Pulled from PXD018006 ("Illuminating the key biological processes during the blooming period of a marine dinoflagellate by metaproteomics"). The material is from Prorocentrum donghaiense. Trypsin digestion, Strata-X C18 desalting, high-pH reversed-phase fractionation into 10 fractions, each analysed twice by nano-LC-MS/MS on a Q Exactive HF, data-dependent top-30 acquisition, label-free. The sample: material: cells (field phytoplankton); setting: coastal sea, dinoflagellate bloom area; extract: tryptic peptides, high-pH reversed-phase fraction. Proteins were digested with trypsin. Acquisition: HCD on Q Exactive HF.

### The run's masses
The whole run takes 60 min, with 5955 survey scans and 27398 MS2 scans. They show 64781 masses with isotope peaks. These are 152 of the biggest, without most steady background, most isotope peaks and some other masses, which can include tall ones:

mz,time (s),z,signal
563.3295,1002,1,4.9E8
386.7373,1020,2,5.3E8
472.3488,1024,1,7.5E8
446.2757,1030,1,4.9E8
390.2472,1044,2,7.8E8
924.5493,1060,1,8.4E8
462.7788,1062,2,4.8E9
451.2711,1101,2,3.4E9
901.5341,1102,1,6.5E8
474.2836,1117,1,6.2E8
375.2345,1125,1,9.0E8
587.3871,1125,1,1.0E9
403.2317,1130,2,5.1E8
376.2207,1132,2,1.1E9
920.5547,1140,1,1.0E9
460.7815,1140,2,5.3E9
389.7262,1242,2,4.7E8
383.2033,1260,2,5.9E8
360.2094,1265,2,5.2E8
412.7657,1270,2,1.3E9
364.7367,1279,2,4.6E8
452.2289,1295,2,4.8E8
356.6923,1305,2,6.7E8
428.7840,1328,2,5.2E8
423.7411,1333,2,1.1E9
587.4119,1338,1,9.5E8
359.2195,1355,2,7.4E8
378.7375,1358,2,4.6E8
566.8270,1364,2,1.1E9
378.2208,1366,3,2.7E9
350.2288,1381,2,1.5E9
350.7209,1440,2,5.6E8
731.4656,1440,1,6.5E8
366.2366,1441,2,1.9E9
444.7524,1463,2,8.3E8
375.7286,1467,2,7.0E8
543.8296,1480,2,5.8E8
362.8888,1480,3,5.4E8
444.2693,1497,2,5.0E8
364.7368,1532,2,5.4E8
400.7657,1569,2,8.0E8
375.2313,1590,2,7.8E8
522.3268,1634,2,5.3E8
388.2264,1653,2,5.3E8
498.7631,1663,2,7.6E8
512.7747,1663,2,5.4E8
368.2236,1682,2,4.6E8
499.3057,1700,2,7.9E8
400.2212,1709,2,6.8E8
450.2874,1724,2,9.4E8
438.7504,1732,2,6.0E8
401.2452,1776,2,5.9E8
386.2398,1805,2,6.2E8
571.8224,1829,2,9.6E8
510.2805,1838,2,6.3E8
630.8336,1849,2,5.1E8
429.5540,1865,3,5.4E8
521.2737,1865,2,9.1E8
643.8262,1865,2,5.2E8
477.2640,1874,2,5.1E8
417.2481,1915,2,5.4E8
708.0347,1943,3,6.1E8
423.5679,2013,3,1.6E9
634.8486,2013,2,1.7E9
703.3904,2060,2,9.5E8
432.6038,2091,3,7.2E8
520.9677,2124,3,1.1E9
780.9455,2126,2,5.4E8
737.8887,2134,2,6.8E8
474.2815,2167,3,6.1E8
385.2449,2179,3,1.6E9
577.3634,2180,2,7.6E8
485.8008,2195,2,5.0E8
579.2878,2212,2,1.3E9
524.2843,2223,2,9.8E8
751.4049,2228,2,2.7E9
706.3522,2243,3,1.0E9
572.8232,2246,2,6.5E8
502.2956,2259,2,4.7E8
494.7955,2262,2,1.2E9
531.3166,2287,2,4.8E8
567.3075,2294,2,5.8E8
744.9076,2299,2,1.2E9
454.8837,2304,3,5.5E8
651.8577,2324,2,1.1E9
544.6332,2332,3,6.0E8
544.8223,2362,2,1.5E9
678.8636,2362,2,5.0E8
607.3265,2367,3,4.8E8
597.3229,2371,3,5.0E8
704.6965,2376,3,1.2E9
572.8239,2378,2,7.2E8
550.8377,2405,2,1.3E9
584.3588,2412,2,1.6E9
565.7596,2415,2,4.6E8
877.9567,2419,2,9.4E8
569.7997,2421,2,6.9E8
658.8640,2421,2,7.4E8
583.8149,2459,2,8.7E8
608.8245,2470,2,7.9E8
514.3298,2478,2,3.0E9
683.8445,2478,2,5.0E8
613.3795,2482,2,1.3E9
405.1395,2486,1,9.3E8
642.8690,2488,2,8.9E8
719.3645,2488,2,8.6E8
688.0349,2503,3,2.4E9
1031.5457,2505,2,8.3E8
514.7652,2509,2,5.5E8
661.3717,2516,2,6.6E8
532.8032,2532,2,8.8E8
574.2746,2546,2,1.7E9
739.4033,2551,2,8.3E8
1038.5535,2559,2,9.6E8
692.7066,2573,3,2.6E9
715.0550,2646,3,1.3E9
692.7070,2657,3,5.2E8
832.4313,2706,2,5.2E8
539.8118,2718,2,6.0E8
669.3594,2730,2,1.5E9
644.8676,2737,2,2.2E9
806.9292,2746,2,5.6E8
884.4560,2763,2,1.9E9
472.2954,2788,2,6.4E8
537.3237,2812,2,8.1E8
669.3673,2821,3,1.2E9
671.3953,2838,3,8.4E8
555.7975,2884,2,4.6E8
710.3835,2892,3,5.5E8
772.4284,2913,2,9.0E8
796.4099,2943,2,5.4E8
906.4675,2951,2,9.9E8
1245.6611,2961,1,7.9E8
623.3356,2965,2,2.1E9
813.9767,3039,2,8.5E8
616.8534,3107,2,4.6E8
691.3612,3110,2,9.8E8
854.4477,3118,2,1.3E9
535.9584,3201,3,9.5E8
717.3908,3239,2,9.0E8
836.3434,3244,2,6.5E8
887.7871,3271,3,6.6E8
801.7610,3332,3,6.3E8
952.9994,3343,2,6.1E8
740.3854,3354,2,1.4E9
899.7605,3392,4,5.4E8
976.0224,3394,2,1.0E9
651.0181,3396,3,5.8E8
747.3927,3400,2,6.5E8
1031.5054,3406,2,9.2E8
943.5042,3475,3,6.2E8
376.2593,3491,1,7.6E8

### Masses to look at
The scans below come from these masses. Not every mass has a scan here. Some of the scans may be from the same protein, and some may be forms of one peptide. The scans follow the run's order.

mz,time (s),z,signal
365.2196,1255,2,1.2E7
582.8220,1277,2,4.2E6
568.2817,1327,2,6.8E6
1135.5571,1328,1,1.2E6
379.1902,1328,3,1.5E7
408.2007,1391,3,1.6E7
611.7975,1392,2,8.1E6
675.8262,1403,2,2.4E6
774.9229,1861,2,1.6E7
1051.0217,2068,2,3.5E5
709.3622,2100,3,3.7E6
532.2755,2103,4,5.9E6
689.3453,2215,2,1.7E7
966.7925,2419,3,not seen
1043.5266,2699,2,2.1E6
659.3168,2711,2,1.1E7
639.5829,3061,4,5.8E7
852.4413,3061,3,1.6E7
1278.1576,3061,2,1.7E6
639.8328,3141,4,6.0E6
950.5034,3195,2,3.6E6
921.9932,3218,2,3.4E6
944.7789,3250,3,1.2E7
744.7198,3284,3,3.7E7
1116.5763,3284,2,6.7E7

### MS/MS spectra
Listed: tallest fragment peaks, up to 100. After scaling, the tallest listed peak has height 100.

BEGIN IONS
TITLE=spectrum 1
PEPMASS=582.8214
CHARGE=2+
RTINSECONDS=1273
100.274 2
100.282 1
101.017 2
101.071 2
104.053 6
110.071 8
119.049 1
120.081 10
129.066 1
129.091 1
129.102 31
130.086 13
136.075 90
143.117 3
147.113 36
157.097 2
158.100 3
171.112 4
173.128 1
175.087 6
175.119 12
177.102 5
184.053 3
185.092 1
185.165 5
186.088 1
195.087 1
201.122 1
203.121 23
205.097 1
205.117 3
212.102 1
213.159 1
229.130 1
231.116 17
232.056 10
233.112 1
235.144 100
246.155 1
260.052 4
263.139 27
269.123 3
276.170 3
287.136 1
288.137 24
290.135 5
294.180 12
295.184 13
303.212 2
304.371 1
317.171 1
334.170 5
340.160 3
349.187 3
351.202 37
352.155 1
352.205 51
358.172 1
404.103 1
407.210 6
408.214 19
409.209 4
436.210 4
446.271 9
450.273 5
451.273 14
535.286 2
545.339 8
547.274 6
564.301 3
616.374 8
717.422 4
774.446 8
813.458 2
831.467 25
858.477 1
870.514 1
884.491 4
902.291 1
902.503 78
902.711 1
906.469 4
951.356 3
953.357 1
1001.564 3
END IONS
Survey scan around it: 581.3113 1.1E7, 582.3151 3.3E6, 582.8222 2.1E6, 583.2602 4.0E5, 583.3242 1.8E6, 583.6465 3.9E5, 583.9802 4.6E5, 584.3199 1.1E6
Matched peaks: 101.07: internal AG-CO, 129.07: internal AG, 136.08: imm(Y), 143.12: internal VA-CO, 171.11: internal VA, 173.13: internal VT-CO, 175.12: y1, 186.09: internal AGG, 201.12: internal VT, 229.13: y2-NH3, 235.14: a2, 246.16: y2, 263.14: b2, 287.14: internal AGGT, 334.17: b3, 446.27: y4, 545.34: y5, 616.37: y6, 717.42: y7, 774.45: y8, 813.46: y9-H2O, 831.47: y9, 884.49: y10-H2O, 902.50: y10, 1001.56: y11
Rank 1: YVAGGTAVTVAR
Confidence: confident, 99%
Alternative assignments: -
From: ribulose-bisphosphate carboxylase (rbcL, U3NHZ5, Prorocentrum donghaiense)

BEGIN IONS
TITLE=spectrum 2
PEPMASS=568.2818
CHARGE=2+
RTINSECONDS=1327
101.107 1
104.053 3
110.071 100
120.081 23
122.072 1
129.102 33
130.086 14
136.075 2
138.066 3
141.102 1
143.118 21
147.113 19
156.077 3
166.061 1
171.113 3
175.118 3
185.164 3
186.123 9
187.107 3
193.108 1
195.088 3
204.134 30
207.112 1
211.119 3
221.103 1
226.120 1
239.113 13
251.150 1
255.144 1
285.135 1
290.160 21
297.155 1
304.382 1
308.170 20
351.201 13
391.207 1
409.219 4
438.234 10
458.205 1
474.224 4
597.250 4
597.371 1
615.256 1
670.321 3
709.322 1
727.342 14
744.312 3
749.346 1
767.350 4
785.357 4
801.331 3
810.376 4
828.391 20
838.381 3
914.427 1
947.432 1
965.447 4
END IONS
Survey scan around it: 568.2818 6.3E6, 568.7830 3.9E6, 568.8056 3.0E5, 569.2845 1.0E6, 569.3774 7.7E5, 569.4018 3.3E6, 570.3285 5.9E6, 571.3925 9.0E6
Matched peaks: 101.11: imm(K), 104.05: imm(M), 110.07: imm(H), 120.08: imm(F), 129.10: y1-H2O, 130.09: y1-NH3, 143.12: a2, 147.11: y1, 171.11: b2, 186.12: y2-H2O, 187.11: y2-NH3, 204.13: y2, 211.12: internal HT-CO, 221.10: internal HT-H2O, 239.11: internal HT, 251.15: internal IH, 290.16: b3-H2O, 308.17: b3, 351.20: y3, 391.21: b4-H2O, 409.22: b4, 438.23: y4, 474.22: y9-H2O++, 670.32: y6, 727.34: y7, 767.35: b8-H2O, 785.36: b8, 810.38: y8-H2O, 828.39: y8, 947.43: y9-H2O, 965.45: y9
Rank 1: GIHTGTMSFGK
Confidence: confident, 99%
Alternative assignments: -
From: ribulose-bisphosphate carboxylase (rbcL, U3NHZ5, Prorocentrum donghaiense)

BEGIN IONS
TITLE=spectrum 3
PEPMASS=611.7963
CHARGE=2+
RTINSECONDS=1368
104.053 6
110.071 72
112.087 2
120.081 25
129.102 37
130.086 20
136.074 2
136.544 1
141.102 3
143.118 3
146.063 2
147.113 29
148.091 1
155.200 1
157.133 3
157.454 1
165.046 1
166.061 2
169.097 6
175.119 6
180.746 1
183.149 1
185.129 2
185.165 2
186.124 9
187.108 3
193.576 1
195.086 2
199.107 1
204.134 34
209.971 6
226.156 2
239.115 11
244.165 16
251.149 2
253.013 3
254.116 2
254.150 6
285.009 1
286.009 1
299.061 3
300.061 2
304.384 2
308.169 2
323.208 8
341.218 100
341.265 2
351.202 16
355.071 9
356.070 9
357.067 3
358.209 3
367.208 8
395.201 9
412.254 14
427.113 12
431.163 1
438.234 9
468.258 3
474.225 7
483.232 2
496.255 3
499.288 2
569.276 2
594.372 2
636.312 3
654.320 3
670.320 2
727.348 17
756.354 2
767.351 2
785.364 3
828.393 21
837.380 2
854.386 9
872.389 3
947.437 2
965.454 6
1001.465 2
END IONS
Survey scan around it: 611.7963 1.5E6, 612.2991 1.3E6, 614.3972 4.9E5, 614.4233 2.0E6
Against scan 2, the neutral mass is about 87.03 Da heavier. Shared peaks include scan 2's y1, y2, y3, y4, y6, y7, y8 and y9. Moved by the same mass: scan 2's b3 to 395.20 (b4 here), b4 to 496.26 (b5 here), b8 to 872.39 (b9 here).
Matched peaks: 104.05: imm(M), 110.07: imm(H), 120.08: imm(F), 129.10: y1-H2O, 130.09: y1-NH3, 147.11: y1, 186.12: y2-H2O, 187.11: y2-NH3, 204.13: y2, 239.12: internal HT, 251.15: internal IH, 308.17: internal GIH, 351.20: y3, 367.21: a4, 395.20: b4, 438.23: y4, 468.26: a5, 474.23: y9-H2O++, 483.23: y9++, 496.26: b5, 569.28: y5, 636.31: b7-H2O, 654.32: b7, 670.32: y6, 727.35: y7, 767.35: b8-H2O, 785.36: b8, 828.39: y8, 854.39: b9-H2O, 872.39: b9, 947.44: y9-H2O, 965.45: y9, 1001.47: b10-H2O
Rank 1: SGIHTGTMSFGK
Confidence: confident, 99%
Alternative assignments: -
From: ribulose-bisphosphate carboxylase (rbcL, U3NHZ5, Prorocentrum donghaiense)

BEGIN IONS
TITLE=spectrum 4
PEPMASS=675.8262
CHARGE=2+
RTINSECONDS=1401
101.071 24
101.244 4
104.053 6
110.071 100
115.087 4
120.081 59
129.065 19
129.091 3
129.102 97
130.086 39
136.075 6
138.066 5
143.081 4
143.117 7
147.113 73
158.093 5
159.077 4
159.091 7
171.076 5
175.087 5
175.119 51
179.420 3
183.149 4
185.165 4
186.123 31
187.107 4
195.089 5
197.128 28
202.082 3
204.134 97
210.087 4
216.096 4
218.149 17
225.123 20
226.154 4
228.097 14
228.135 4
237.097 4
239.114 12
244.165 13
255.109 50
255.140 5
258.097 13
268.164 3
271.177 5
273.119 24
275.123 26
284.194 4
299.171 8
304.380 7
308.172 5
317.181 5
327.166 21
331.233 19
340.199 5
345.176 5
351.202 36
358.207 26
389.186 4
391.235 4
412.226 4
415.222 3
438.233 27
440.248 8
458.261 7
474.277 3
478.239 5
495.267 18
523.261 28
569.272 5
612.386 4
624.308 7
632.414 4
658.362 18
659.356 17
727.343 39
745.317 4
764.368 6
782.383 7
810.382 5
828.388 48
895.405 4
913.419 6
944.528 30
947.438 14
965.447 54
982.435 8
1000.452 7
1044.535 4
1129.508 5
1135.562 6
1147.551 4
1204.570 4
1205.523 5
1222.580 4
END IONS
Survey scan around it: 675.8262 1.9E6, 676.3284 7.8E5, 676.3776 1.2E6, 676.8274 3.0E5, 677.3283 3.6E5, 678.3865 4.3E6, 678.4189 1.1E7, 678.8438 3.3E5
Compared with scan 3, this peptide measures about 128.06 Da heavier. Recurring here: scan 3's y1, y2, y3, y4, y5, y7, y8 and y9. Shifted by that mass: that scan's b4 to 523.26 (b6 here), b5 to 624.31 (b7 here), b7 to 782.38 (b9 here), b8 to 913.42 (b10 here), b9 to 1000.45 (b11 here).
Matched peaks: 101.07: a2, 104.05: imm(M), 110.07: imm(H), 120.08: imm(F), 129.07: b2, 129.10: y1-H2O, 130.09: y1-NH3, 147.11: y1, 159.08: internal AS, 186.12: y2-H2O, 187.11: y2-NH3, 204.13: y2, 216.10: b3, 239.11: internal HT, 255.11: b4-H2O, 273.12: b4, 308.17: internal GIH, 351.20: y3, 438.23: y4, 495.27: a6, 523.26: b6, 569.27: y5, 624.31: b7, 727.34: y7, 764.37: b9-H2O, 782.38: b9, 810.38: y8-H2O, 828.39: y8, 895.41: b10-H2O, 913.42: b10, 947.44: y9-H2O, 965.45: y9, 982.44: b11-H2O, 1000.45: b11, 1129.51: b12-H2O, 1135.56: y11, 1204.57: y12-H2O, 1222.58: y12
Rank 1: GASGIHTGTMSFGK
Confidence: confident, 99%
Alternative assignments: -
From: ribulose-bisphosphate carboxylase (rbcL, U3NHZ5, Prorocentrum donghaiense)

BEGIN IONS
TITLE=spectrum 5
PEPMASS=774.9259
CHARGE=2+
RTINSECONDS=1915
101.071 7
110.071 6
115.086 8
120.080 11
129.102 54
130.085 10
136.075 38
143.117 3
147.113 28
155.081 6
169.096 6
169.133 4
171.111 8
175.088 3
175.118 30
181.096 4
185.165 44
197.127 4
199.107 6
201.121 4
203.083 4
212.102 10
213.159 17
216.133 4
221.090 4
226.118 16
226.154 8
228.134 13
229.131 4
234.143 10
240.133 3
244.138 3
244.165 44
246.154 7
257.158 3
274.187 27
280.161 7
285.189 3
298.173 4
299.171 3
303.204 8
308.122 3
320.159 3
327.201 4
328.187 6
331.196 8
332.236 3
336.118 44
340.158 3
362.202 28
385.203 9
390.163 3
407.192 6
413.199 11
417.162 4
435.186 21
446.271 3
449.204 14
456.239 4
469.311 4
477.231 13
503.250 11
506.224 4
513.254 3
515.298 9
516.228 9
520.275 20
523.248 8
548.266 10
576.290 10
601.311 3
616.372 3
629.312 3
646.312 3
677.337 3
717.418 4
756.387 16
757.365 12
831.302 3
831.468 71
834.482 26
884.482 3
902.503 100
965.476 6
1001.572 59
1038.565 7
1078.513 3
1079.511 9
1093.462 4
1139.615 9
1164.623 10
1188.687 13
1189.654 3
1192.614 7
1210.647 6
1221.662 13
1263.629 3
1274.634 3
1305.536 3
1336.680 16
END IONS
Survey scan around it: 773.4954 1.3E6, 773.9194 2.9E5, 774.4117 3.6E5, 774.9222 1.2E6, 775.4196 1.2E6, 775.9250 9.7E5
Compared with scan 1, the neutral mass is about 384.21 Da heavier. Shared peaks include scan 1's y1, y2, y4, y6, y7, y9, y10 and y11.
Matched peaks: 136.08: imm(Y), 175.12: y1, 185.17: a2, 213.16: b2, 228.13: internal VAG, 229.13: y2-NH3, 246.15: y2, 320.16: internal GYV, 328.19: b3, 336.12: internal DGY, 385.20: b4, 435.19: internal VDGY, 446.27: y4, 520.28: a5, 548.27: b5, 616.37: y6, 717.42: y7, 831.47: y9, 884.48: y10-H2O, 902.50: y10, 1001.57: y11, 1164.62: y12, 1221.66: y13, 1336.68: y14
Rank 1: LVDGYVAGGTAVTVAR
Confidence: confident, 99%
Alternative assignments: -
From: ribulose-bisphosphate carboxylase (rbcL, U3NHZ5, Prorocentrum donghaiense)

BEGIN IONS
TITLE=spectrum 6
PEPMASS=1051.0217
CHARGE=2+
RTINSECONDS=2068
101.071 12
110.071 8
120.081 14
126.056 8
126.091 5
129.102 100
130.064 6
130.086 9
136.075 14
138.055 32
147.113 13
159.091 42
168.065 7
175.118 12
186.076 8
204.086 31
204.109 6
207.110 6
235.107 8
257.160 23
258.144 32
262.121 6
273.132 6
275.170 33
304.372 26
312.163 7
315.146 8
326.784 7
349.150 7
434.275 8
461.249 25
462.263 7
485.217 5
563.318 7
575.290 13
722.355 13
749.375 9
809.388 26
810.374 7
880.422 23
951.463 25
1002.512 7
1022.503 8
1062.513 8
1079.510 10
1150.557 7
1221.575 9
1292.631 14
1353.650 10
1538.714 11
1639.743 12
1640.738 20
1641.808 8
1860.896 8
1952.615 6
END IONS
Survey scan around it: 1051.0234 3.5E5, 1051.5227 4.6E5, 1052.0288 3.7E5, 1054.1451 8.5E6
Matched peaks: 101.07: imm(Q), 120.08: imm(F), 129.10: y1-H2O, 130.09: y1-NH3, 136.08: imm(Y), 147.11: y1, 159.09: imm(W), 207.11: internal SF-CO, 235.11: internal SF, 257.16: y2-H2O, 258.14: y2-NH3, 275.17: y2, 349.15: internal SFN, 434.28: a4, 461.25: y3, 462.26: b4, 563.32: b5, 575.29: y4, 722.36: y5, 749.38: b7, 809.39: y6, 880.42: y7, 951.46: y8, 1022.50: b10, 1062.51: y9-NH3, 1079.51: y9, 1150.56: b11, 1292.63: b13, 1538.71: y14, 1639.74: y15, 1640.74: y15 iso1
Rank 1: KLGYTGESSVQAASFNWQK
Confidence: confident, 99%
Alternative assignments: -
From: ribulose-bisphosphate carboxylase (rbcL, U3NHZ5, Prorocentrum donghaiense)

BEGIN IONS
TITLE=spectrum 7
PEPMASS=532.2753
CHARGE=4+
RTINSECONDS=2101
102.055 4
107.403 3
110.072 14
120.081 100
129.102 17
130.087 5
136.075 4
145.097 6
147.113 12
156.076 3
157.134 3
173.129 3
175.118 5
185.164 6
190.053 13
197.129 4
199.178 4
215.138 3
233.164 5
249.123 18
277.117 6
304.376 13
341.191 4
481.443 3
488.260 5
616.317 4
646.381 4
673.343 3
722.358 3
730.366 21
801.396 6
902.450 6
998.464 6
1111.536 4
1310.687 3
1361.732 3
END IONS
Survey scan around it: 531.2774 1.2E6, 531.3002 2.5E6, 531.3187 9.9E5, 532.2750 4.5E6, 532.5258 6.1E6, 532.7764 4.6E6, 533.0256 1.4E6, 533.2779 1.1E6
Matched peaks: 102.06: imm(E), 110.07: imm(H), 120.08: imm(F), 129.10: y1-H2O, 130.09: y1-NH3, 147.11: y1, 197.13: internal LT-H2O, 215.14: internal LT, 249.12: a2, 277.12: b2, 341.19: y3, 488.26: y4, 616.32: y6, 673.34: y7, 730.37: y8, 801.40: y9, 902.45: y10, 998.46: b9, 1111.54: b10
Rank 1: FENLGHSNVILTAGGGAFGHK
Confidence: confident, 99%
Alternative assignments: -
From: ribulose-bisphosphate carboxylase (rbcL, U3NHZ5, Prorocentrum donghaiense)

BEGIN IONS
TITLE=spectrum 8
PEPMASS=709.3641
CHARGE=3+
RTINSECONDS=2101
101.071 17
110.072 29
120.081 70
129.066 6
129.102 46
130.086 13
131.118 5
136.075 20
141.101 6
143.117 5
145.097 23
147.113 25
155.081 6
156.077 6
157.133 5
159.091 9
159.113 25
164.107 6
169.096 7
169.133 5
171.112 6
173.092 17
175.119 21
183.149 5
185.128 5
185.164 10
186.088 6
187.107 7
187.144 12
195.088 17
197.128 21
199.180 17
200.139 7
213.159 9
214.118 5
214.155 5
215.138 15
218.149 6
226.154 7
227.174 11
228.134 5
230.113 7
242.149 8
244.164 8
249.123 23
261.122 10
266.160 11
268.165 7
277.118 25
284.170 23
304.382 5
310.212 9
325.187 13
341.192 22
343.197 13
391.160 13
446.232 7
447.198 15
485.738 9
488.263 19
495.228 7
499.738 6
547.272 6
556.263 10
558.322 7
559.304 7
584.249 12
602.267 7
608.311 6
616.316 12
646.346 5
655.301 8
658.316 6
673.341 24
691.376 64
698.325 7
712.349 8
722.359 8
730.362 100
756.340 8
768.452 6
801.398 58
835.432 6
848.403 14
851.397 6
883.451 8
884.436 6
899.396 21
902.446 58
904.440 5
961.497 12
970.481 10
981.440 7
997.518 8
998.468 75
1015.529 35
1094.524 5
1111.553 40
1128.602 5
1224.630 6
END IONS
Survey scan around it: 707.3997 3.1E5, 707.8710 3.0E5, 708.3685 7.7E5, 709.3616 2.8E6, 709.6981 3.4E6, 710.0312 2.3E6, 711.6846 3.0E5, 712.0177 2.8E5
The same neutral mass as scan 7, in a different charge state and at about the same time. The peaks in common include scan 7's y1, y3, y4, y6, y7, y8, y9 and y10.
Matched peaks: 101.07: internal AG-CO, 110.07: imm(H), 120.08: imm(F), 129.07: internal AG, 129.10: y1-H2O, 130.09: y1-NH3, 143.12: internal LG-CO, 145.10: internal TA-CO, 147.11: y1, 155.08: internal TA-H2O, 171.11: internal LG, 173.09: internal TA, 185.16: internal VI-CO, 186.09: internal AGG, 187.14: internal LT-CO, 195.09: internal GH, 197.13: internal LT-H2O, 199.18: internal IL-CO, 200.14: internal NL-CO, 213.16: internal VI, 214.12: internal NV, 215.14: internal LT, 227.17: internal IL, 228.13: internal NL, 230.11: internal TAG, 249.12: a2, 266.16: y2-H2O, 277.12: b2, 284.17: y2, 341.19: y3, 343.20: internal LTAG, 391.16: b3, 488.26: y4, 499.74: b9++, 547.27: b10-H2O++, 616.32: y6, 673.34: y7, 698.33: b6, 730.36: y8, 801.40: y9, 884.44: y10-H2O, 899.40: b8, 902.45: y10, 981.44: b9-NH3, 997.52: y11-H2O, 998.47: b9, 1015.53: y11, 1094.52: b10-NH3, 1111.55: b10, 1224.63: b11
Rank 1: FENLGHSNVILTAGGGAFGHK
Confidence: confident, 99%
Alternative assignments: -
From: ribulose-bisphosphate carboxylase (rbcL, U3NHZ5, Prorocentrum donghaiense)

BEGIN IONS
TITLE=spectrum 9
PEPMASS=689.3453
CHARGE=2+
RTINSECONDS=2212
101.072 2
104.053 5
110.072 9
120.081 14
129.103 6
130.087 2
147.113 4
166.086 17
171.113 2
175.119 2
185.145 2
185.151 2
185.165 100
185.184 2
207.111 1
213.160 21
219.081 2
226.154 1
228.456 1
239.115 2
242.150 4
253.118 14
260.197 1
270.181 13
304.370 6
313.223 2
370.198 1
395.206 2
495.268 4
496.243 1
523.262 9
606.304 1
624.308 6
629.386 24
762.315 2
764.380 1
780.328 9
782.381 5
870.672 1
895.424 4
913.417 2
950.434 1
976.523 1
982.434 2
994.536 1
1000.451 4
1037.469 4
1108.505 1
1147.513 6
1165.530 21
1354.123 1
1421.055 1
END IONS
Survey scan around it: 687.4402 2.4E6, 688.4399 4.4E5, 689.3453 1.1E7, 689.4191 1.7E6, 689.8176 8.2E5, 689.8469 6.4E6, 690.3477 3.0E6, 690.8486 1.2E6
Matched peaks: 104.05: imm(M), 110.07: imm(H), 120.08: imm(F), 166.09: y1, 171.11: internal IG, 185.17: a2, 213.16: b2, 219.08: internal MS, 239.12: internal HT, 242.15: internal IGA, 253.12: y2, 270.18: b3, 395.21: internal SGIH, 762.32: y7-H2O, 780.33: y7, 950.43: y9, 976.52: b11-H2O, 994.54: b11, 1037.47: y10, 1108.51: y11, 1147.51: y12-H2O, 1165.53: y12
Rank 1: VIGASGIHTGTMSF
Confidence: confident, 99%
Alternative assignments: -
From: ribulose-bisphosphate carboxylase (rbcL, U3NHZ5, Prorocentrum donghaiense)

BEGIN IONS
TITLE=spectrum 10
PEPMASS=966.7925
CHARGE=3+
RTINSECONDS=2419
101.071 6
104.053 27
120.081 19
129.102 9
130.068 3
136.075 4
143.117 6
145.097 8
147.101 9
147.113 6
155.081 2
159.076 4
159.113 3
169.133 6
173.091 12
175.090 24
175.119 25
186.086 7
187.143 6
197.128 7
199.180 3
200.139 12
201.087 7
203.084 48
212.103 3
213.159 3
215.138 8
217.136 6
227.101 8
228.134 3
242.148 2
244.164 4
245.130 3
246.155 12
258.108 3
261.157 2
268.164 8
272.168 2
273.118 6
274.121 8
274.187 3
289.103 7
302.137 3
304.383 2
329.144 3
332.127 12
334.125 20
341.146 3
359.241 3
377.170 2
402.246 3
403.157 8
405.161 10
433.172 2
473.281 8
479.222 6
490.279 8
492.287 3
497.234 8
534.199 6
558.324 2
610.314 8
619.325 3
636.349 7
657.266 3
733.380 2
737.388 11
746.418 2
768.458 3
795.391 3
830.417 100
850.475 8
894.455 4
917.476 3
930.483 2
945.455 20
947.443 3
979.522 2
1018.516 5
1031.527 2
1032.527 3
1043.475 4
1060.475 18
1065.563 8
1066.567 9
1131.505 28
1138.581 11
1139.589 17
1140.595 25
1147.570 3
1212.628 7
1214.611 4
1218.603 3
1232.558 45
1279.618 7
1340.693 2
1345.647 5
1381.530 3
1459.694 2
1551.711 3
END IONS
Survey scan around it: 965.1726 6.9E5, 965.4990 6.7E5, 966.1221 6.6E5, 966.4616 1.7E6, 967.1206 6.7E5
Matched peaks: 101.07: imm(Q), 104.05: imm(M), 120.08: imm(F), 145.10: internal TA-CO, 155.08: internal TA-H2O, 159.08: internal TG, 173.09: internal TA, 175.09: a2, 175.12: y1, 186.09: internal GQ, 187.14: internal IT-CO, 197.13: internal IT-H2O, 200.14: internal NI-CO, 201.09: internal AE, 203.08: b2, 212.10: internal PN, 215.14: internal IT, 217.14: internal MI-CO, 228.13: internal NI, 245.13: internal MI, 246.16: y2, 273.12: internal SAN, 302.14: internal AET, 341.15: internal PNE, 359.24: y3, 490.28: y4, 619.33: y5, 733.38: y6, 830.42: y7, 945.46: y8, 1060.48: y9, 1131.51: y10, 1232.56: y11, 1345.65: y12, 1459.69: y13
Rank 1: MAM[Oxidation]AETGQGKLFSANITADDPNEMIAR
Confidence: fairly confident, 85%
Alternative assignments: -
From: ribulose-bisphosphate carboxylase (rbcL, U3NHZ5, Prorocentrum donghaiense)

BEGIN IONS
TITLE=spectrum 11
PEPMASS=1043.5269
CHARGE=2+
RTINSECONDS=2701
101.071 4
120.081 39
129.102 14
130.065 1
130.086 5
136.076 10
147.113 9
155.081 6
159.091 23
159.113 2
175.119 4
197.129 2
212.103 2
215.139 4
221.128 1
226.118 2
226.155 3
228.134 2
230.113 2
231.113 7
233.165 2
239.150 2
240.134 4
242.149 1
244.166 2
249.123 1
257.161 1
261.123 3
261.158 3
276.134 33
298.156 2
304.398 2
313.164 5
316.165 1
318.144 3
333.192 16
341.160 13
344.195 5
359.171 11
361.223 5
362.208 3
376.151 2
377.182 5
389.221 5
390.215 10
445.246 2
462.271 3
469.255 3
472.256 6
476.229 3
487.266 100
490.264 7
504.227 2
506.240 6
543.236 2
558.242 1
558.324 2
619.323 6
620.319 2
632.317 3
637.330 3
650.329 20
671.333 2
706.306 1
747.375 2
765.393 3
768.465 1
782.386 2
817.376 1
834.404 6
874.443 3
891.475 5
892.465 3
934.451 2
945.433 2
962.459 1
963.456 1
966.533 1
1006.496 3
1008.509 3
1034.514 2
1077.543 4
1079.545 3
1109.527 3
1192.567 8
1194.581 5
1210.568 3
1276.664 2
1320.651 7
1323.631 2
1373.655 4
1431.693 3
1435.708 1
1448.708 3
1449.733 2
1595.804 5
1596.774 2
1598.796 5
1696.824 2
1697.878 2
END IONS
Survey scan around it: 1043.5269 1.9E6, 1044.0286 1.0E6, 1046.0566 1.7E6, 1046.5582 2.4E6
Matched peaks: 101.07: a2, 120.08: imm(F), 129.10: y1-H2O, 130.09: y1-NH3, 136.08: imm(Y), 147.11: y1, 155.08: internal PG, 159.09: imm(W), 197.13: internal LT-H2O, 215.14: internal LT, 221.13: internal TF-CO, 231.11: internal TF-H2O, 233.17: internal FL-CO, 242.15: internal QI, 249.12: internal TF, 257.16: internal QK, 261.12: internal YP, 261.16: internal FL, 276.13: b3, 316.17: y2-NH3, 318.14: internal YPG, 333.19: y2, 341.16: internal PGW, 344.20: internal FLT-H2O, 359.17: internal TFQ-H2O, 361.22: a4, 362.21: internal FLT, 377.18: internal TFQ, 389.22: b4, 390.22: y3, 462.27: a5, 469.26: y4-H2O, 472.26: b5-H2O, 487.27: y4, 490.26: b5, 504.23: internal YPGW, 619.32: b6-H2O, 637.33: b6, 650.33: y5, 747.38: b7-H2O, 765.39: b7, 874.44: y7-NH3, 891.48: y7, 1006.50: y8, 1008.51: b9, 1034.51: precursor-NH3++, 1077.54: y9, 1079.55: b10, 1192.57: y10, 1194.58: b11, 1320.65: y11, 1431.69: y12-NH3, 1435.71: b13, 1448.71: y12, 1595.80: y13, 1598.80: b14, 1696.82: y14
Rank 1: GAFLTFQKDADQIYPGWK via the M+1 peak
Confidence: confident, 99%
Alternative assignments: -
From: ribulose-bisphosphate carboxylase (rbcL, U3NHZ5, Prorocentrum donghaiense)

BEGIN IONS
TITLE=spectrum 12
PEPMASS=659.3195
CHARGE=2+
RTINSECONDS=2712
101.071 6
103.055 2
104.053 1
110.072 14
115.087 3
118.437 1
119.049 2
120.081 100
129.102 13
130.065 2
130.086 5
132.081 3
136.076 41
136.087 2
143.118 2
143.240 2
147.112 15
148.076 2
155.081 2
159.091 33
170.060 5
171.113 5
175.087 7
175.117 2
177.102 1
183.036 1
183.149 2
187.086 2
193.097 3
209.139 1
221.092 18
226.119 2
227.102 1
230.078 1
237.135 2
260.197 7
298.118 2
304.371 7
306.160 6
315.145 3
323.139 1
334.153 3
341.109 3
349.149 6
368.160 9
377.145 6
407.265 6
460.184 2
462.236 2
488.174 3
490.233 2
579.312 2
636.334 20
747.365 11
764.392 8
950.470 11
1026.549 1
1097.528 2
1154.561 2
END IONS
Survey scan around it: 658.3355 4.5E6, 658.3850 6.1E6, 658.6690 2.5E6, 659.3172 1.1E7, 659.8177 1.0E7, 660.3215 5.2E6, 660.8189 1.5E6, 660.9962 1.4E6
Matched peaks: 101.07: imm(Q), 120.08: imm(F), 129.10: y1-H2O, 130.09: y1-NH3, 136.08: imm(Y), 147.11: y1, 159.09: imm(W), 193.10: a2, 221.09: b2, 230.08: internal GGD, 260.20: y2, 306.16: internal FW-CO, 315.15: internal WQ, 334.15: internal FW, 368.16: b3, 377.15: internal GGDF, 407.27: y3, 579.31: y5, 636.33: y6, 747.37: y7-NH3, 764.39: y7, 950.47: y8, 1154.56: y10
Rank 1: YGFWQGGDFIK
Confidence: confident, 99%
Alternative assignments: -
From: ribulose-bisphosphate carboxylase (rbcL, U3NHZ5, Prorocentrum donghaiense)

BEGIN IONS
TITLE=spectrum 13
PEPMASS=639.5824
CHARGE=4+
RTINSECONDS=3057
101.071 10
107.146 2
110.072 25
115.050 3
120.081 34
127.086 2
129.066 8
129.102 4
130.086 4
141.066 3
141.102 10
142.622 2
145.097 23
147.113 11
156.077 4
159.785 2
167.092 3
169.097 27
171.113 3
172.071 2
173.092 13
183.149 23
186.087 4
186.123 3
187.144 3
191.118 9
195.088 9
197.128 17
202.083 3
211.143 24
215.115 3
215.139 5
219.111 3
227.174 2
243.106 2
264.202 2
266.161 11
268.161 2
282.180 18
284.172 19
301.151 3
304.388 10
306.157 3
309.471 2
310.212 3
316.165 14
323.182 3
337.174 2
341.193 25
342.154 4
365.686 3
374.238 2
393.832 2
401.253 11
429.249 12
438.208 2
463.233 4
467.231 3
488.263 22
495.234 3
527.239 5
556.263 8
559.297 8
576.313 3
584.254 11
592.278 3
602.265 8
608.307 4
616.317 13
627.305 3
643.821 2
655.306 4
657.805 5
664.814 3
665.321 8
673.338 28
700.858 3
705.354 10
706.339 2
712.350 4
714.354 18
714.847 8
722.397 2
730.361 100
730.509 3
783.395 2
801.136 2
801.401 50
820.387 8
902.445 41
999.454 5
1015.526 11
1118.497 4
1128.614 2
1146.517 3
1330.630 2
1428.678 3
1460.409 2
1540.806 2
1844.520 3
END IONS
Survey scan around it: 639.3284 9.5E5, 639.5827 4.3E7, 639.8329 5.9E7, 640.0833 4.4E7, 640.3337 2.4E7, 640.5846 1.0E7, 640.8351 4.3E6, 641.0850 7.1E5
Against scan 7, the neutral mass is about 429.23 Da heavier. Recurring here: that scan's y1, y3, y4, y6, y7, y8, y9 and y10.
Matched peaks: 101.07: internal AG-CO, 110.07: imm(H), 115.05: internal GG, 120.08: imm(F), 129.07: internal AG, 129.10: y1-H2O, 130.09: y1-NH3, 141.10: internal PA-CO, 145.10: internal TA-CO, 147.11: y1, 167.09: internal GH-CO, 169.10: internal PA, 171.11: internal LG, 172.07: internal GGG, 173.09: internal TA, 183.15: a2, 186.09: internal AGG, 187.14: internal LT-CO, 191.12: internal AF-CO, 195.09: internal GH, 197.13: internal LT-H2O, 202.08: internal SN, 211.14: b2, 215.14: internal LT, 219.11: internal AF, 227.17: internal IL, 266.16: y2-H2O, 282.18: b3, 284.17: y2, 301.15: internal SNV, 316.17: internal PAF, 323.18: y3-H2O, 337.17: y7++, 341.19: y3, 342.15: internal FGH, 365.69: y8++, 401.25: a4, 429.25: b4, 438.21: internal HSNV, 463.23: internal PAFF, 488.26: y4, 559.30: y5, 576.31: b5, 592.28: internal PAFFE, 616.32: y6, 664.81: b12++, 673.34: y7, 705.35: b6, 714.35: b13++, 730.36: y8, 801.40: y9, 820.39: b7, 902.45: y10, 1015.53: y11, 1128.61: y12
Rank 1: LPAFFEN[Deamidated]LGHSNVILTAGGGAFGHK
Confidence: fairly confident, 95%
Alternative assignments: -
From: ribulose-bisphosphate carboxylase (rbcL, U3NHZ5, Prorocentrum donghaiense)

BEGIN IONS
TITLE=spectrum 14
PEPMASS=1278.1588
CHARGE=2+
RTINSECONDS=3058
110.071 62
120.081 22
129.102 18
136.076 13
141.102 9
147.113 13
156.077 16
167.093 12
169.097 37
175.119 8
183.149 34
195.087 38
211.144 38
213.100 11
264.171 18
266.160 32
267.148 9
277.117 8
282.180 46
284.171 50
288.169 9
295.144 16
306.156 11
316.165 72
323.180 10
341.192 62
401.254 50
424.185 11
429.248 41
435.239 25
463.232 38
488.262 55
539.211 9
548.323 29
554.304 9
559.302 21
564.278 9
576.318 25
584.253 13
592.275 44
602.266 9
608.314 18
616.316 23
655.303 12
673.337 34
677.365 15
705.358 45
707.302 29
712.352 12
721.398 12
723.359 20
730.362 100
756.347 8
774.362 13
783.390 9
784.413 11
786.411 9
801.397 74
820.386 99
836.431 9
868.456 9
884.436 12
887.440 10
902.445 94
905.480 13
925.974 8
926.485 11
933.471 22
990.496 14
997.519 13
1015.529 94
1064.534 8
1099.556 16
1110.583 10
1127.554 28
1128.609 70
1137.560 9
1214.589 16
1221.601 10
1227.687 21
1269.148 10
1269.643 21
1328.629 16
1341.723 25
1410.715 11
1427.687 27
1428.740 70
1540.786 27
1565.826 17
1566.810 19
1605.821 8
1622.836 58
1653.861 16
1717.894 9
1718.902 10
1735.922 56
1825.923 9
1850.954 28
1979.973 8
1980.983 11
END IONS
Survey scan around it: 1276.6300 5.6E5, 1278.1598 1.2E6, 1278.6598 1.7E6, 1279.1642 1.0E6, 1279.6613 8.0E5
Same neutral mass as scan 13, in a different charge state and at about the same time. Shared peaks include scan 13's y5, y6, y7, y8, y9, y10, y11 and y12.
Matched peaks: 110.07: imm(H), 120.08: imm(F), 129.10: y1-H2O, 141.10: internal PA-CO, 147.11: y1, 167.09: internal GH-CO, 169.10: internal PA, 183.15: a2, 195.09: internal GH, 211.14: b2, 264.17: b3-H2O, 266.16: y2-H2O, 267.15: y2-NH3, 277.12: internal FE, 282.18: b3, 284.17: y2, 295.14: internal FF, 316.17: internal PAF, 323.18: y3-H2O, 341.19: y3, 401.25: a4, 424.19: internal FFE, 429.25: b4, 463.23: internal PAFF, 488.26: y4, 539.21: internal FFEN[Deamidated], 548.32: a5, 559.30: y5, 576.32: b5, 592.28: internal PAFFE, 616.32: y6, 673.34: y7, 677.37: a6, 705.36: b6, 707.30: internal PAFFEN[Deamidated], 730.36: y8, 801.40: y9, 820.39: b7, 868.46: y18++, 884.44: y10-H2O, 902.45: y10, 905.48: a8, 925.97: y19++, 933.47: b8, 990.50: b9, 997.52: y11-H2O, 1015.53: y11, 1099.56: b22-NH3++, 1110.58: y12-H2O, 1127.55: b10, 1128.61: y12, 1137.56: y22++, 1214.59: b11, 1221.60: y24++, 1227.69: y13, 1269.15: precursor-H2O++, 1269.64: precursor-NH3++, 1328.63: b12, 1341.72: y14, 1427.69: b13, 1428.74: y15, 1540.79: b14, 1565.83: y16, 1605.82: y17-NH3, 1622.84: y17, 1653.86: b15, 1717.89: y18-H2O, 1718.90: y18-NH3, 1735.92: y18, 1825.92: b17, 1850.95: y19, 1979.97: y20, 1980.98: y20 iso1
Rank 1: LPAFFEN[Deamidated]LGHSNVILTAGGGAFGHK
Confidence: confident, 99%
Alternative assignments: -
From: ribulose-bisphosphate carboxylase (rbcL, U3NHZ5, Prorocentrum donghaiense)

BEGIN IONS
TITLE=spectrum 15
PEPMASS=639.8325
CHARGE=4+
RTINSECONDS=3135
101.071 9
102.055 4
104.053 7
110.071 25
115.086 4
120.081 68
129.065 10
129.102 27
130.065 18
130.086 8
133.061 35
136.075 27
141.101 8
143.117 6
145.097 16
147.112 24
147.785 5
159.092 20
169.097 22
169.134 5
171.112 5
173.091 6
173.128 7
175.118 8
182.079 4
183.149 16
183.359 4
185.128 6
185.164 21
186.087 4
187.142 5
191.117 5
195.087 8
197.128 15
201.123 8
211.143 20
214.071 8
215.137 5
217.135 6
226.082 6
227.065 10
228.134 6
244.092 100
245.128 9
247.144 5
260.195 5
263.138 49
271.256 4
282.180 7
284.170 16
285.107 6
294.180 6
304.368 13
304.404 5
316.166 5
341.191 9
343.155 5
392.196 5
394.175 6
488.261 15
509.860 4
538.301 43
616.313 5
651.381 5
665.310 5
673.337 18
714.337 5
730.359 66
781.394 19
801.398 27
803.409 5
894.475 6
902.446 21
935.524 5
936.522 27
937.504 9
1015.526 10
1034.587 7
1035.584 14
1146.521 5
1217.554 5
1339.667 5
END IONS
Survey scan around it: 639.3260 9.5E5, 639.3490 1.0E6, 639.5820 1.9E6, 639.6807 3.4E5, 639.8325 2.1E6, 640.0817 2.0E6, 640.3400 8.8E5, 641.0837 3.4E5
Matched peaks: 102.06: imm(E), 110.07: imm(H), 120.08: imm(F), 129.10: y1-H2O, 130.09: y1-NH3, 147.11: y1, 183.15: a2, 186.09: internal AGG, 211.14: b2, 282.18: b3, 284.17: y2, 316.17: internal PAF, 341.19: y3, 488.26: y4, 616.31: y6, 673.34: y7, 730.36: y8, 801.40: y9, 803.41: y17-NH3++, 902.45: y10, 1015.53: y11
Rank 1: LPAFFEN[Deamidated]LGHSNVILTAGGGAFGHK via the M+1 peak
Confidence: tentative, 45%
Alternative assignments: LPAFFENLGHSN[Deamidated]VILTAGGGAFGHK via the M+1 peak (tentative, 40%)
From: ribulose-bisphosphate carboxylase (rbcL, U3NHZ5, Prorocentrum donghaiense)

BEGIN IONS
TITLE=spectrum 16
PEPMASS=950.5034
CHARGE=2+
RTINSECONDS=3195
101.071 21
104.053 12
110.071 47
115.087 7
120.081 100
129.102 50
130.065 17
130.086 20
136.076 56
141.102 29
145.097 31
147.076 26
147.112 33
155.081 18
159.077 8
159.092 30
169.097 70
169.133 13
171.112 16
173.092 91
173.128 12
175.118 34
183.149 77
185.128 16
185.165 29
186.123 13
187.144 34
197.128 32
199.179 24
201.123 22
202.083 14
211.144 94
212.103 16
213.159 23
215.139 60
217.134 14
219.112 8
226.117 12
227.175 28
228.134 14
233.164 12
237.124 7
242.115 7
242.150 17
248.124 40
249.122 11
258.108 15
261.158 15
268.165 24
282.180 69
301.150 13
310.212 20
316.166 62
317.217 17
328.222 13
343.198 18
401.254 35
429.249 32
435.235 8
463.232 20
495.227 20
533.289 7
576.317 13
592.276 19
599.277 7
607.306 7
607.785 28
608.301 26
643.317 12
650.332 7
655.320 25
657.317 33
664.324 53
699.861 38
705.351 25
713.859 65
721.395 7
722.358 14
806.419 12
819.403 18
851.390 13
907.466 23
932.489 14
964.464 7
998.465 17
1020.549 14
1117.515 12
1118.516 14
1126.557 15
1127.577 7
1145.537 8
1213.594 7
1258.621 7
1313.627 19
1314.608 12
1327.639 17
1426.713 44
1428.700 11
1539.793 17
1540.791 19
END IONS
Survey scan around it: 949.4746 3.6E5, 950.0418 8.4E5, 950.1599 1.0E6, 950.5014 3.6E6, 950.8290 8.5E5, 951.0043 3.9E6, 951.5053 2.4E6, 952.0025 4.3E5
Against scan 13, this peptide measures about 655.31 Da lighter. The peaks in common include scan 13's b2, b3, b4 and b5.
Matched peaks: 110.07: imm(H), 120.08: imm(F), 147.08: y2, 183.15: a2, 211.14: b2, 248.12: y3, 282.18: b3, 301.15: internal SNV, 310.21: internal ILT-H2O, 316.17: internal PAF, 328.22: internal ILT, 343.20: y4-H2O, 401.25: a4, 429.25: b4, 463.23: internal PAFF, 576.32: b5, 592.28: internal PAFFE, 607.31: b11++, 655.32: b12-H2O++, 664.32: b12++, 713.86: b13++, 819.40: b7, 932.49: b8, 1126.56: b10, 1213.59: b11, 1327.64: b12, 1426.71: b13, 1539.79: b14, 1540.79: b14 iso1
Rank 1: LPAFFENLGHSNVILTAG
Confidence: confident, 99%
Alternative assignments: -
From: ribulose-bisphosphate carboxylase (rbcL, U3NHZ5, Prorocentrum donghaiense)

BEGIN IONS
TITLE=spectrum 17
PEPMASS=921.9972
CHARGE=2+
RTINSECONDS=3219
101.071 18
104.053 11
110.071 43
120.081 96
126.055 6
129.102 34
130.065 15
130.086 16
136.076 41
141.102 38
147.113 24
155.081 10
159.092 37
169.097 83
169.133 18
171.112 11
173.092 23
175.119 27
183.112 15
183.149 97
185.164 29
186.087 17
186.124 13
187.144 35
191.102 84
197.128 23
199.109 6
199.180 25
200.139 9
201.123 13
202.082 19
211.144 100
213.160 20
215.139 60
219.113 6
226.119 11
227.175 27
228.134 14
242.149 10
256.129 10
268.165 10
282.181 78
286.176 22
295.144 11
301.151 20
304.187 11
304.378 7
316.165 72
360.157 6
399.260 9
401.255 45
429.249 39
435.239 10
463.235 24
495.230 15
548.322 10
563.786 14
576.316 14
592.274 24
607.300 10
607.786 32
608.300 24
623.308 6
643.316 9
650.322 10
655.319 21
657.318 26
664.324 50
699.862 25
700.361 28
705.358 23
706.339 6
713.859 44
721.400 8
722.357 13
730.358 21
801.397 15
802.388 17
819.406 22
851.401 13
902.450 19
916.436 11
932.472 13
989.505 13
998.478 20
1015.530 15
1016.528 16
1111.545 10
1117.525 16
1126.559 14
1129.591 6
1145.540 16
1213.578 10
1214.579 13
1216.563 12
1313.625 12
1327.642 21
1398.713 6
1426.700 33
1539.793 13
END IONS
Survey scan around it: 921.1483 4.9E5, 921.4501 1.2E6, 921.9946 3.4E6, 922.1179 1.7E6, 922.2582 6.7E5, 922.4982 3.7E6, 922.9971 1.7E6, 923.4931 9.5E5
Compared with scan 16, this peptide measures about 57.01 Da lighter. The peaks in common include scan 16's b7, b10, b11++, b12, b12++, b13, b13++ and b14.
Matched peaks: 110.07: imm(H), 120.08: imm(F), 141.10: internal PA-CO, 169.10: internal PA, 171.11: internal LG, 173.09: y2-H2O, 183.15: a2, 185.16: internal VI-CO, 187.14: internal LT-CO, 191.10: y2, 197.13: internal LT-H2O, 199.18: internal IL-CO, 200.14: internal NL-CO, 202.08: internal SN, 211.14: b2, 213.16: internal VI, 215.14: internal LT, 219.11: internal AF, 227.18: internal IL, 228.13: internal NL, 282.18: b3, 286.18: y3-H2O, 295.14: internal FF, 301.15: internal SNV, 304.19: y3, 316.17: internal PAF, 399.26: y4-H2O, 401.26: a4, 429.25: b4, 463.24: internal PAFF, 548.32: a5, 563.79: b10++, 576.32: b5, 592.27: internal PAFFE, 607.30: b11++, 655.32: b12-H2O++, 664.32: b12++, 705.36: b6, 713.86: b13++, 801.40: b7-H2O, 819.41: b7, 989.51: b9, 1126.56: b10, 1327.64: b12, 1398.71: a13, 1426.70: b13, 1539.79: b14
Rank 1: LPAFFENLGHSNVILTA
Confidence: confident, 98%
Alternative assignments: -
From: ribulose-bisphosphate carboxylase (rbcL, U3NHZ5, Prorocentrum donghaiense)

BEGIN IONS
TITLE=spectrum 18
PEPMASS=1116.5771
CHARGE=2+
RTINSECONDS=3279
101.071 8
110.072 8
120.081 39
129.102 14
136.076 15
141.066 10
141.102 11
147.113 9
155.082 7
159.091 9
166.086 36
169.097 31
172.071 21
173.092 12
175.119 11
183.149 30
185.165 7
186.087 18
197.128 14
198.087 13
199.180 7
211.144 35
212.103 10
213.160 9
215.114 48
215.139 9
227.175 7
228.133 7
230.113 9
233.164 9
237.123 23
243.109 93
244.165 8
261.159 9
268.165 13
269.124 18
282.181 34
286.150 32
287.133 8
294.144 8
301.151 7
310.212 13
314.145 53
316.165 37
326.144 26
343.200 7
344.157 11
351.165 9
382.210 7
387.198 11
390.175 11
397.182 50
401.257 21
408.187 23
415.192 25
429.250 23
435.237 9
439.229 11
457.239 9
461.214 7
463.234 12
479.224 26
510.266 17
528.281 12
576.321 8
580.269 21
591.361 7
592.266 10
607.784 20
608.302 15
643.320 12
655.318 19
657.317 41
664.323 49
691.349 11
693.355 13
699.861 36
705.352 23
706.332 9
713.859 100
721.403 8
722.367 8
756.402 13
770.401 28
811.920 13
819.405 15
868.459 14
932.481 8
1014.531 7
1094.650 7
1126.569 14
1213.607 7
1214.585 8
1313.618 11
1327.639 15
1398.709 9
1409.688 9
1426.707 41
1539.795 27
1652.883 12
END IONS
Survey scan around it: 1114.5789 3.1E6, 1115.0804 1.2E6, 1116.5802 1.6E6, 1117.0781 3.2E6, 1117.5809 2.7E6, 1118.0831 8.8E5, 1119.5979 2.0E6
Compared with scan 16, this peptide measures about 332.15 Da heavier. The peaks in common include scan 16's b8, b10, b11, b12, b12++, b13, b13++ and b14. Moved by the same mass: that scan's y2 to 479.22 (y6 here), y3 to 580.27 (y7 here).
Matched peaks: 110.07: imm(H), 120.08: imm(F), 166.09: y1, 172.07: internal GGG, 183.15: a2, 186.09: internal AGG, 211.14: b2, 212.10: internal TAG-H2O, 230.11: internal TAG, 237.12: y2, 243.11: internal AGGG, 282.18: b3, 287.13: internal TAGG, 294.14: y3, 301.15: internal SNV, 316.17: internal PAF, 351.17: y4, 401.26: a4, 408.19: y5, 429.25: b4, 463.23: internal PAFF, 479.22: y6, 576.32: b5, 580.27: y7, 655.32: b12-H2O++, 664.32: b12++, 693.36: y8, 705.35: b6, 713.86: b13++, 770.40: b14++, 819.41: b7, 868.46: b16-H2O++, 932.48: b8, 1126.57: b10, 1213.61: b11, 1327.64: b12, 1398.71: a13, 1409.69: b13-NH3, 1426.71: b13, 1539.80: b14, 1652.88: b15
Rank 1: LPAFFENLGHSNVILTAGGGAF
Confidence: confident, 99%
Alternative assignments: -
From: ribulose-bisphosphate carboxylase (rbcL, U3NHZ5, Prorocentrum donghaiense)

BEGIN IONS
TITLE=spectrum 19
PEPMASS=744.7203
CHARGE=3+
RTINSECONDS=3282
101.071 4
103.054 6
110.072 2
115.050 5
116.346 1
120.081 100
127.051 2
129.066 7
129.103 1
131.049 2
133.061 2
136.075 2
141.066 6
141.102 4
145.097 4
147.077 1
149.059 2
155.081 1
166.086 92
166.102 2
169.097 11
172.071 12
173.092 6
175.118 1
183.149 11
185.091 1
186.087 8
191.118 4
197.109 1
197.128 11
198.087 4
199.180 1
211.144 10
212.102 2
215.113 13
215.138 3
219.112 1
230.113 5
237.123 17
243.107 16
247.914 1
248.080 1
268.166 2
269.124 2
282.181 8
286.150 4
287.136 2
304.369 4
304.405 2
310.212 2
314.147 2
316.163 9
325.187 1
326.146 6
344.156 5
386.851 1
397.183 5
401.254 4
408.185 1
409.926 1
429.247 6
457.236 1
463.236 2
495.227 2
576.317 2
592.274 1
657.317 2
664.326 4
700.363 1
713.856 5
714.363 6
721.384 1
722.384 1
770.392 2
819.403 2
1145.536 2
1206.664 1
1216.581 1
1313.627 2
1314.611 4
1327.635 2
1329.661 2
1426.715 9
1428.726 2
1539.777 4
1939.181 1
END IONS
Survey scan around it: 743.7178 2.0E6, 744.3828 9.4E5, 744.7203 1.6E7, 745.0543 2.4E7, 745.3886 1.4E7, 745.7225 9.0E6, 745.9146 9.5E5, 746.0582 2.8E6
Same neutral mass as scan 18, at another charge and at about the same time. Shared peaks include scan 18's b12++, b13, b13++, b14, b14++, y1, y2 and y5.
Matched peaks: 101.07: internal AG-CO, 110.07: imm(H), 115.05: internal GG, 120.08: imm(F), 129.07: internal AG, 141.10: internal PA-CO, 145.10: internal TA-CO, 155.08: internal TA-H2O, 166.09: y1, 169.10: internal PA, 172.07: internal GGG, 173.09: internal TA, 183.15: a2, 186.09: internal AGG, 197.13: internal LT-H2O, 211.14: b2, 212.10: internal TAG-H2O, 215.14: internal LT, 219.11: y2-H2O, 230.11: internal TAG, 237.12: y2, 243.11: internal AGGG, 282.18: b3, 287.14: internal TAGG, 316.16: internal PAF, 401.25: a4, 408.19: y5, 429.25: b4, 463.24: internal PAFF, 495.23: internal AFFE, 576.32: b5, 592.27: internal PAFFE, 664.33: b12++, 713.86: b13++, 714.36: b13++ iso1, 770.39: b14++, 819.40: b7, 1327.64: b12, 1426.72: b13, 1539.78: b14
Rank 1: LPAFFENLGHSNVILTAGGGAF
Confidence: confident, 99%
Alternative assignments: -
From: ribulose-bisphosphate carboxylase (rbcL, U3NHZ5, Prorocentrum donghaiense)

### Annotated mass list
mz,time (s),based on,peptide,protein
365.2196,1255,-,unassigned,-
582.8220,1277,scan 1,YVAGGTAVTVAR,rbcL
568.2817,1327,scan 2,GIHTGTMSFGK,rbcL
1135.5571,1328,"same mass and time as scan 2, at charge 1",GIHTGTMSFGK,rbcL
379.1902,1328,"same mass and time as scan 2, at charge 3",GIHTGTMSFGK,rbcL
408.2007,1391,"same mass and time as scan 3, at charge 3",SGIHTGTMSFGK,rbcL
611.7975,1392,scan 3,SGIHTGTMSFGK,rbcL
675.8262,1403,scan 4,GASGIHTGTMSFGK,rbcL
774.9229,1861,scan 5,LVDGYVAGGTAVTVAR,rbcL
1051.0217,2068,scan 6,KLGYTGESSVQAASFNWQK,rbcL
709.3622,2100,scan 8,FENLGHSNVILTAGGGAFGHK,rbcL
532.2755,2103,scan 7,FENLGHSNVILTAGGGAFGHK,rbcL
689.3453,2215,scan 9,VIGASGIHTGTMSF,rbcL
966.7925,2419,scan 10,MAM[Oxidation]AETGQGKLFSANITADDPNEMIAR,rbcL
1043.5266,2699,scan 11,GAFLTFQKDADQIYPGWK via the M+1 peak,rbcL
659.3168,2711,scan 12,YGFWQGGDFIK,rbcL
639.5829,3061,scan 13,LPAFFEN[Deamidated]LGHSNVILTAGGGAFGHK,rbcL
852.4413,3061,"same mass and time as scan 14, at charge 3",LPAFFEN[Deamidated]LGHSNVILTAGGGAFGHK,rbcL
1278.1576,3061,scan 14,LPAFFEN[Deamidated]LGHSNVILTAGGGAFGHK,rbcL
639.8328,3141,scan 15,LPAFFEN[Deamidated]LGHSNVILTAGGGAFGHK via the M+1 peak (uncertain),rbcL
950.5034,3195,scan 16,LPAFFENLGHSNVILTAG,rbcL
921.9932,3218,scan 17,LPAFFENLGHSNVILTA,rbcL
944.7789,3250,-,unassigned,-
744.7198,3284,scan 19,LPAFFENLGHSNVILTAGGGAF,rbcL
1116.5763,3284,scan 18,LPAFFENLGHSNVILTAGGGAF,rbcL

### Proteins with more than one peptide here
- Scans 1, 2, 3, 4, 5, 6, 7, 8, 9, 10, 11, 12, 13, 14, 15, 16, 17, 18 and 19: 15 peptides of ribulose-bisphosphate carboxylase (rbcL, U3NHZ5, Prorocentrum donghaiense). These scans cover residues 225-235, 261-287, 305-320, 358-373, 420-444, 490-507 and 509-527 of its 637 residues.